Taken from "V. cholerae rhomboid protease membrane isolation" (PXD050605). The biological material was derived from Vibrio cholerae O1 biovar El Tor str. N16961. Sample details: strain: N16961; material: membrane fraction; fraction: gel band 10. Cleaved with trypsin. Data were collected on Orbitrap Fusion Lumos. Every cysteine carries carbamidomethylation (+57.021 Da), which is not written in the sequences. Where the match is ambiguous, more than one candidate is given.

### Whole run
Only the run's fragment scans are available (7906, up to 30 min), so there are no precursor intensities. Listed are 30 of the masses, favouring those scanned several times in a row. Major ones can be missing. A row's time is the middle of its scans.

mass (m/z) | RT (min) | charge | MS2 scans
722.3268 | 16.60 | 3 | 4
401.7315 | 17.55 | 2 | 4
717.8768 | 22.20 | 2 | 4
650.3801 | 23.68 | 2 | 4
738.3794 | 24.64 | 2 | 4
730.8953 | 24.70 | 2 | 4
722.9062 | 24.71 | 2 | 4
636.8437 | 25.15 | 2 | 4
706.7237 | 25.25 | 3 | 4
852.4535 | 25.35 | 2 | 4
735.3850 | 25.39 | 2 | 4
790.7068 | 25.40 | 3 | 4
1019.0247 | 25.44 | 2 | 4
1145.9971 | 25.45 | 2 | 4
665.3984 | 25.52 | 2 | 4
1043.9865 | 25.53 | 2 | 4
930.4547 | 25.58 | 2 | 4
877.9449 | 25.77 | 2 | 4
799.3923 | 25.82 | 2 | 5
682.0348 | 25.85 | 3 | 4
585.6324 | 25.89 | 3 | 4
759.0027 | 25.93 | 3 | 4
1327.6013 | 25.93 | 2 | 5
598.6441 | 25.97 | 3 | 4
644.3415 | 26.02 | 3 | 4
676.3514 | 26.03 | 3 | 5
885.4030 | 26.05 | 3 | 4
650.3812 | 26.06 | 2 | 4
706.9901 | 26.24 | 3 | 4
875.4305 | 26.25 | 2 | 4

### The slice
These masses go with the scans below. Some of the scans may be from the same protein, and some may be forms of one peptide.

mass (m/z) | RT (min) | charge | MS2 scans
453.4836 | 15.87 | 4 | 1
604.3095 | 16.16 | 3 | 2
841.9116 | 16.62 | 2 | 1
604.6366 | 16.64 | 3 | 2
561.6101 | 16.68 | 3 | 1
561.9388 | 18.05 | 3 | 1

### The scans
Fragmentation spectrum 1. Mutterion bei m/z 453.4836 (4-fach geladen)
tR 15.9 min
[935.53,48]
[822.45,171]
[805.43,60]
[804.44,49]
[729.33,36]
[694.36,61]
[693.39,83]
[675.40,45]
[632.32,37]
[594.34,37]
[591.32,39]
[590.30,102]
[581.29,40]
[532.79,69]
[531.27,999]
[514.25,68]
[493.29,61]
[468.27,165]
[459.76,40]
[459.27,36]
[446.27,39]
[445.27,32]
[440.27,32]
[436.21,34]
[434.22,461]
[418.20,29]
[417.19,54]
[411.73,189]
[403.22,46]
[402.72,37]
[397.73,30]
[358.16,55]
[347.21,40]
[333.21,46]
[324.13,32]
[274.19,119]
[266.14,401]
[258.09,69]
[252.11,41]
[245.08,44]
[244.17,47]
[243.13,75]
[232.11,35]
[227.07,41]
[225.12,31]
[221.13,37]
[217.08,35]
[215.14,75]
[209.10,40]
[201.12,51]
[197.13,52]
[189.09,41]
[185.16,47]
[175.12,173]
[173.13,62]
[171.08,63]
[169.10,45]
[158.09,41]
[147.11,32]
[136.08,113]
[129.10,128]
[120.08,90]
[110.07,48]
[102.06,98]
Best hit: KINHTVELEDTPCVR
Match confidence: firm
Alternative assignments: none
Source protein: Large ribosomal subunit protein uL30 (rpmD, Q9KP02)
Peaks accounted for: [(175.12, "y1 +R"), (274.19, "y2 +V"), (434.22, "y3 +C"), (531.27, "y4 +P"), (266.14, "y4^2"), (632.32, "y5 +T"), (493.29, "b4"), (594.34, "b5 +T"), (347.21, "b6^2 +V"), (822.45, "b7 +E"), (411.73, "b7^2"), (935.53, "b8 +L"), (468.27, "b8^2"), (532.79, "b9^2 +E"), (590.30, "b10^2 +D"), (158.09, "y1-NH3"), (417.19, "y3-NH3"), (514.25, "y4-NH3"), (729.33, "y6-H2O"), (675.40, "b6-H2O"), (804.44, "b7-H2O"), (805.43, "b7-NH3"), (402.72, "b7-H2O^2"), (403.22, "b7-NH3^2"), (459.27, "b8-H2O^2"), (173.13, "internal TV-CO"), (189.09, "internal DT-CO"), (201.12, "internal TV"), (215.14, "internal EL-CO"), (217.08, "internal DT"), (225.12, "internal EL-H2O"), (227.07, "internal ED-H2O"), (243.13, "internal EL"), (245.08, "internal ED"), (252.11, "internal NH"), (258.09, "internal PC"), (358.16, "internal LED"), (102.06, "immonium E"), (110.07, "immonium H")]

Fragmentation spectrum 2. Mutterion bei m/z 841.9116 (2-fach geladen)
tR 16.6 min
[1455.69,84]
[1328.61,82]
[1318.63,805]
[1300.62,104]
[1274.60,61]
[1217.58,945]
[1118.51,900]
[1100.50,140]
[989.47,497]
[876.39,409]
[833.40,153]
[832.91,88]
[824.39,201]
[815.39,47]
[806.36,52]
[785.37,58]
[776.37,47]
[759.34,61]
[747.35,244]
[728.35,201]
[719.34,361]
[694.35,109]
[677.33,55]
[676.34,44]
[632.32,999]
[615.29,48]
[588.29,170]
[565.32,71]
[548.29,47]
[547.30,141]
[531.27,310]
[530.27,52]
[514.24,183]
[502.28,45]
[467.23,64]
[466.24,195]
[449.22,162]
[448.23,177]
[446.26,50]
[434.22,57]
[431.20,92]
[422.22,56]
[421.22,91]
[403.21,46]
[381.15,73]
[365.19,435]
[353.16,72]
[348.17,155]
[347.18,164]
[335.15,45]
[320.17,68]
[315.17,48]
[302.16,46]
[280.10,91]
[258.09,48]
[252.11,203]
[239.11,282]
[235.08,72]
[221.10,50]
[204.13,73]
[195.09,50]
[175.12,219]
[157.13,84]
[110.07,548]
Compared with scan 1, this peptide measures about 128.10 Da lighter. The peaks in common include that scan's y1, y3, y4 and y5. Shifted by that mass: scan 1's b4 to 365.19 (b3 here), b5 to 466.24 (b4 here), b7 to 694.35 (b6 here).
Best hit: INHTVELEDTPCVR
Match confidence: firm
Alternative assignments: none
Source protein: Large ribosomal subunit protein uL30 (rpmD, Q9KP02)
Peaks accounted for: [(175.12, "y1 +R"), (434.22, "y3 +CV"), (531.27, "y4 +P"), (632.32, "y5 +T"), (747.35, "y6 +D"), (876.39, "y7 +E"), (989.47, "y8 +L"), (1118.51, "y9 +E"), (1217.58, "y10 +V"), (1318.63, "y11 +T"), (1455.69, "y12 +H"), (728.35, "y12^2"), (785.37, "y13^2 +N"), (365.19, "b3 +INH"), (466.24, "b4 +T"), (565.32, "b5 +V"), (694.35, "b6 +E"), (514.24, "y4-NH3"), (615.29, "y5-NH3"), (1100.50, "y9-H2O"), (1300.62, "y11-H2O"), (719.34, "y12-H2O^2"), (776.37, "y13-H2O^2"), (347.18, "b3-H2O"), (348.17, "b3-NH3"), (448.23, "b4-H2O"), (449.22, "b4-NH3"), (547.30, "b5-H2O"), (676.34, "b6-H2O"), (677.33, "b6-NH3"), (832.91, "p-H2O^2"), (833.40, "p-NH3^2"), (221.10, "internal HT-H2O"), (239.11, "internal HT"), (252.11, "internal NH"), (258.09, "internal PC"), (335.15, "internal NHT-H2O"), (353.16, "internal NHT"), (110.07, "immonium H")]

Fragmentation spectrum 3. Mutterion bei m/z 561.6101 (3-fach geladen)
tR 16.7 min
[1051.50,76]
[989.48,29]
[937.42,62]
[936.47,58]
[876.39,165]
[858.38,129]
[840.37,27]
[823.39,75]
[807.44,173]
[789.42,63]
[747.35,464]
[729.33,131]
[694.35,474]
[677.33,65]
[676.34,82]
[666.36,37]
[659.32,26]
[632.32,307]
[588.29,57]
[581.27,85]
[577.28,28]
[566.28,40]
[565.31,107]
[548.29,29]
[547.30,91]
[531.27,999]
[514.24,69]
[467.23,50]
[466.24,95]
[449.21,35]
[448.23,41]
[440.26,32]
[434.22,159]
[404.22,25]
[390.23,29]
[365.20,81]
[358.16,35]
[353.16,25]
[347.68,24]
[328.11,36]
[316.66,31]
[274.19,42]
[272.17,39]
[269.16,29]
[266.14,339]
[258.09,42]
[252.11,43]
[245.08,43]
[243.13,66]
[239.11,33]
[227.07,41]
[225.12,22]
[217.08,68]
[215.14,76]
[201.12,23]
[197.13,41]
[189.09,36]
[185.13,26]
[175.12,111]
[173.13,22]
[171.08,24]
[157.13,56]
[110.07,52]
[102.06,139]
The same neutral mass as scan 2, in a different charge state and at about the same time. The peaks in common include scan 2's b6, y1, y3, y4, y5, y6, y7 and y8.
Best hit: INHTVELEDTPCVR
Match confidence: firm
Alternative assignments: none
Source protein: Large ribosomal subunit protein uL30 (rpmD, Q9KP02)
Peaks accounted for: [(175.12, "y1 +R"), (274.19, "y2 +V"), (434.22, "y3 +C"), (531.27, "y4 +P"), (266.14, "y4^2"), (632.32, "y5 +T"), (316.66, "y5^2"), (747.35, "y6 +D"), (876.39, "y7 +E"), (989.48, "y8 +L"), (365.20, "b3 +INH"), (466.24, "b4 +T"), (565.31, "b5 +V"), (694.35, "b6 +E"), (347.68, "b6^2"), (807.44, "b7 +L"), (404.22, "b7^2"), (936.47, "b8 +E"), (1051.50, "b9 +D"), (514.24, "y4-NH3"), (729.33, "y6-H2O"), (858.38, "y7-H2O"), (448.23, "b4-H2O"), (449.21, "b4-NH3"), (547.30, "b5-H2O"), (676.34, "b6-H2O"), (677.33, "b6-NH3"), (789.42, "b7-H2O"), (666.36, "a6"), (173.13, "internal TV-CO"), (189.09, "internal DT-CO"), (201.12, "internal TV"), (215.14, "internal EL-CO"), (217.08, "internal DT"), (225.12, "internal EL-H2O"), (227.07, "internal ED-H2O"), (239.11, "internal HT"), (243.13, "internal EL"), (245.08, "internal ED"), (252.11, "internal NH"), (258.09, "internal PC"), (353.16, "internal NHT"), (358.16, "internal LED"), (102.06, "immonium E"), (110.07, "immonium H")]

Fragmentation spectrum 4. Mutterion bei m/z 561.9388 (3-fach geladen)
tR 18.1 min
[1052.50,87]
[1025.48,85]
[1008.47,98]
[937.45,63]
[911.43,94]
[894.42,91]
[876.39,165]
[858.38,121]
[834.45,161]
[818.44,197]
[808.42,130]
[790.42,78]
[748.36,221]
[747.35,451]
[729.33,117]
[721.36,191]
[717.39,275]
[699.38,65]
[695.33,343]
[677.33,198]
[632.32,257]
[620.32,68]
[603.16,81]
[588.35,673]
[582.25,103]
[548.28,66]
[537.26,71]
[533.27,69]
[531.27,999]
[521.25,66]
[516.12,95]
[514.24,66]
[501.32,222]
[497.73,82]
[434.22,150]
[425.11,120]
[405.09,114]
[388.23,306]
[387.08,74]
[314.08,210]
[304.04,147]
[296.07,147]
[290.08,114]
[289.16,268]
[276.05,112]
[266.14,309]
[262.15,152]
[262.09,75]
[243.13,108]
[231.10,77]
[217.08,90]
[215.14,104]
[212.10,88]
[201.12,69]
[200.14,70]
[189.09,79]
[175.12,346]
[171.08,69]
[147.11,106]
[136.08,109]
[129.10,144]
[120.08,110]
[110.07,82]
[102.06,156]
Compared with scan 2, the neutral mass is about 0.99 Da heavier. The peaks in common include that scan's y1, y3, y4, y5, y6 and y7. Moved by the same mass: that scan's b6 to 695.33.
Best hit: IN[Deamidated]HTVELEDTPCVR
Match confidence: good
Alternative assignments: none
Source protein: Large ribosomal subunit protein uL30 (rpmD, Q9KP02)
Peaks accounted for: [(175.12, "y1 +R"), (434.22, "y3 +CV"), (531.27, "y4 +P"), (266.14, "y4^2"), (632.32, "y5 +T"), (747.35, "y6 +D"), (876.39, "y7 +E"), (695.33, "b6"), (808.42, "b7 +L"), (937.45, "b8 +E"), (1052.50, "b9 +D"), (514.24, "y4-NH3"), (729.33, "y6-H2O"), (858.38, "y7-H2O"), (548.28, "b5-H2O"), (677.33, "b6-H2O"), (790.42, "b7-H2O"), (201.12, "a2"), (102.06, "immonium E"), (110.07, "immonium H")]

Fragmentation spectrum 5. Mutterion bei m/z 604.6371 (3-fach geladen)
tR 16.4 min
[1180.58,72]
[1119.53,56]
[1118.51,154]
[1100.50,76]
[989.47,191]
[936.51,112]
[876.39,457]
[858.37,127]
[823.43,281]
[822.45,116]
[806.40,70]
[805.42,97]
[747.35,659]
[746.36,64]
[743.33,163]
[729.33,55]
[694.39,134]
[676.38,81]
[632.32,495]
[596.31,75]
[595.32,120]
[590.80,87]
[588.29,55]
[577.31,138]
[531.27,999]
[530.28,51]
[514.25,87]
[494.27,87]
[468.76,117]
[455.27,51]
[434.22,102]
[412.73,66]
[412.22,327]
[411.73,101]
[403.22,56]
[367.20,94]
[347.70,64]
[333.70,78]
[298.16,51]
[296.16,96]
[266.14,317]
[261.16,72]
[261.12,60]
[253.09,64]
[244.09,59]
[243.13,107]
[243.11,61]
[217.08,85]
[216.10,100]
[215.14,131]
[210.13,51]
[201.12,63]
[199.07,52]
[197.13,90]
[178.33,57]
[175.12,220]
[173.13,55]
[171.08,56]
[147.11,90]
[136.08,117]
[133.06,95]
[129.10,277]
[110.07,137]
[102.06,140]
Relative to scan 1, the neutral mass is about 0.98 Da heavier. Recurring here: that scan's y1, y3, y4, y4^2 and y5. Moved by the same mass, divided by the ion's charge: scan 1's b4 to 494.27, b5 to 595.32, b6^2 to 347.70, b7 to 823.43, b7^2 to 412.22.
Best hit: KIN[Deamidated]HTVELEDTPCVR
Match confidence: good
Alternative assignments: none
Source protein: Large ribosomal subunit protein uL30 (rpmD, Q9KP02)
Peaks accounted for: [(175.12, "y1 +R"), (434.22, "y3 +CV"), (531.27, "y4 +P"), (266.14, "y4^2"), (632.32, "y5 +T"), (747.35, "y6 +D"), (876.39, "y7 +E"), (989.47, "y8 +L"), (1118.51, "y9 +E"), (494.27, "b4"), (595.32, "b5 +T"), (298.16, "b5^2"), (694.39, "b6 +V"), (347.70, "b6^2"), (823.43, "b7 +E"), (412.22, "b7^2"), (936.51, "b8 +L"), (468.76, "b8^2"), (1180.58, "b10 +ED"), (590.80, "b10^2"), (514.25, "y4-NH3"), (729.33, "y6-H2O"), (1100.50, "y9-H2O"), (577.31, "b5-H2O"), (676.38, "b6-H2O"), (805.42, "b7-H2O"), (806.40, "b7-NH3"), (403.22, "b7-H2O^2"), (173.13, "internal TV-CO"), (199.07, "internal DT-H2O"), (201.12, "internal TV"), (215.14, "internal EL-CO"), (217.08, "internal DT"), (243.13, "internal EL"), (253.09, "internal N[Deamidated]H"), (102.06, "immonium E"), (110.07, "immonium H")]

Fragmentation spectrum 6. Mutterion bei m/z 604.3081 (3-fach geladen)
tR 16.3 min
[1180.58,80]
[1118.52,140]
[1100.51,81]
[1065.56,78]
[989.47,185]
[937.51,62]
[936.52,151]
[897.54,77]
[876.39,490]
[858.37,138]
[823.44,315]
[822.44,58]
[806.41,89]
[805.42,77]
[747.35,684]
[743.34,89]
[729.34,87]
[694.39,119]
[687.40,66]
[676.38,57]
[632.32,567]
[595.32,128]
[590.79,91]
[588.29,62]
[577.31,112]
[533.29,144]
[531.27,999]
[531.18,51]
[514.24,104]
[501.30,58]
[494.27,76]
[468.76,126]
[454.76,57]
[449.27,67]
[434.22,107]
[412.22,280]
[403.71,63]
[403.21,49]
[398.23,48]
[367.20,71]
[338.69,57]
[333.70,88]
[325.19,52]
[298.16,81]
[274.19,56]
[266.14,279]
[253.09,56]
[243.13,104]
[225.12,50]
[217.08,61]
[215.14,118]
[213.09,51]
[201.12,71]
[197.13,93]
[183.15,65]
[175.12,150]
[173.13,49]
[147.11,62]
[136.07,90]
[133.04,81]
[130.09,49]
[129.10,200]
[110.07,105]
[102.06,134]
Same neutral mass as scan 1, in a different charge state and at about the same time. The peaks in common include that scan's y1, y2, y3, y4, y4^2 and y5.
Best hit: KINHTVELEDTPCVR
Match confidence: firm
Alternative assignments: none
Source protein: Large ribosomal subunit protein uL30 (rpmD, Q9KP02)
Peaks accounted for: [(175.12, "y1 +R"), (274.19, "y2 +V"), (434.22, "y3 +C"), (531.27, "y4 +P"), (266.14, "y4^2"), (632.32, "y5 +T"), (747.35, "y6 +D"), (876.39, "y7 +E"), (989.47, "y8 +L"), (1118.52, "y9 +E"), (514.24, "y4-NH3"), (729.34, "y6-H2O"), (858.37, "y7-H2O"), (1100.51, "y9-H2O"), (577.31, "b5-NH3"), (676.38, "b6-NH3"), (338.69, "b6-NH3^2"), (805.42, "b7-NH3"), (403.21, "b7-NH3^2"), (173.13, "internal TV-CO"), (201.12, "internal TV"), (215.14, "internal EL-CO"), (217.08, "internal DT"), (225.12, "internal EL-H2O"), (243.13, "internal EL"), (102.06, "immonium E"), (110.07, "immonium H"), (133.04, "immonium C(cam)")]

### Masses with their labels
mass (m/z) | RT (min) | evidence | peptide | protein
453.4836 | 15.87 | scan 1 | KINHTVELEDTPCVR | rpmD
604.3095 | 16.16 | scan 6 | KINHTVELEDTPCVR | rpmD
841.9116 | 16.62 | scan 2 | INHTVELEDTPCVR | rpmD
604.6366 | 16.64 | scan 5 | KIN[Deamidated]HTVELEDTPCVR | rpmD
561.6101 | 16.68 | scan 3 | INHTVELEDTPCVR | rpmD
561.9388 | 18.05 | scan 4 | IN[Deamidated]HTVELEDTPCVR | rpmD

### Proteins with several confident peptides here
- Scans 1, 2, 3, 4, 5 and 6: 2 peptides of Large ribosomal subunit protein uL30 (rpmD, Q9KP02). These scans cover residues 30-44 of its 58 residues.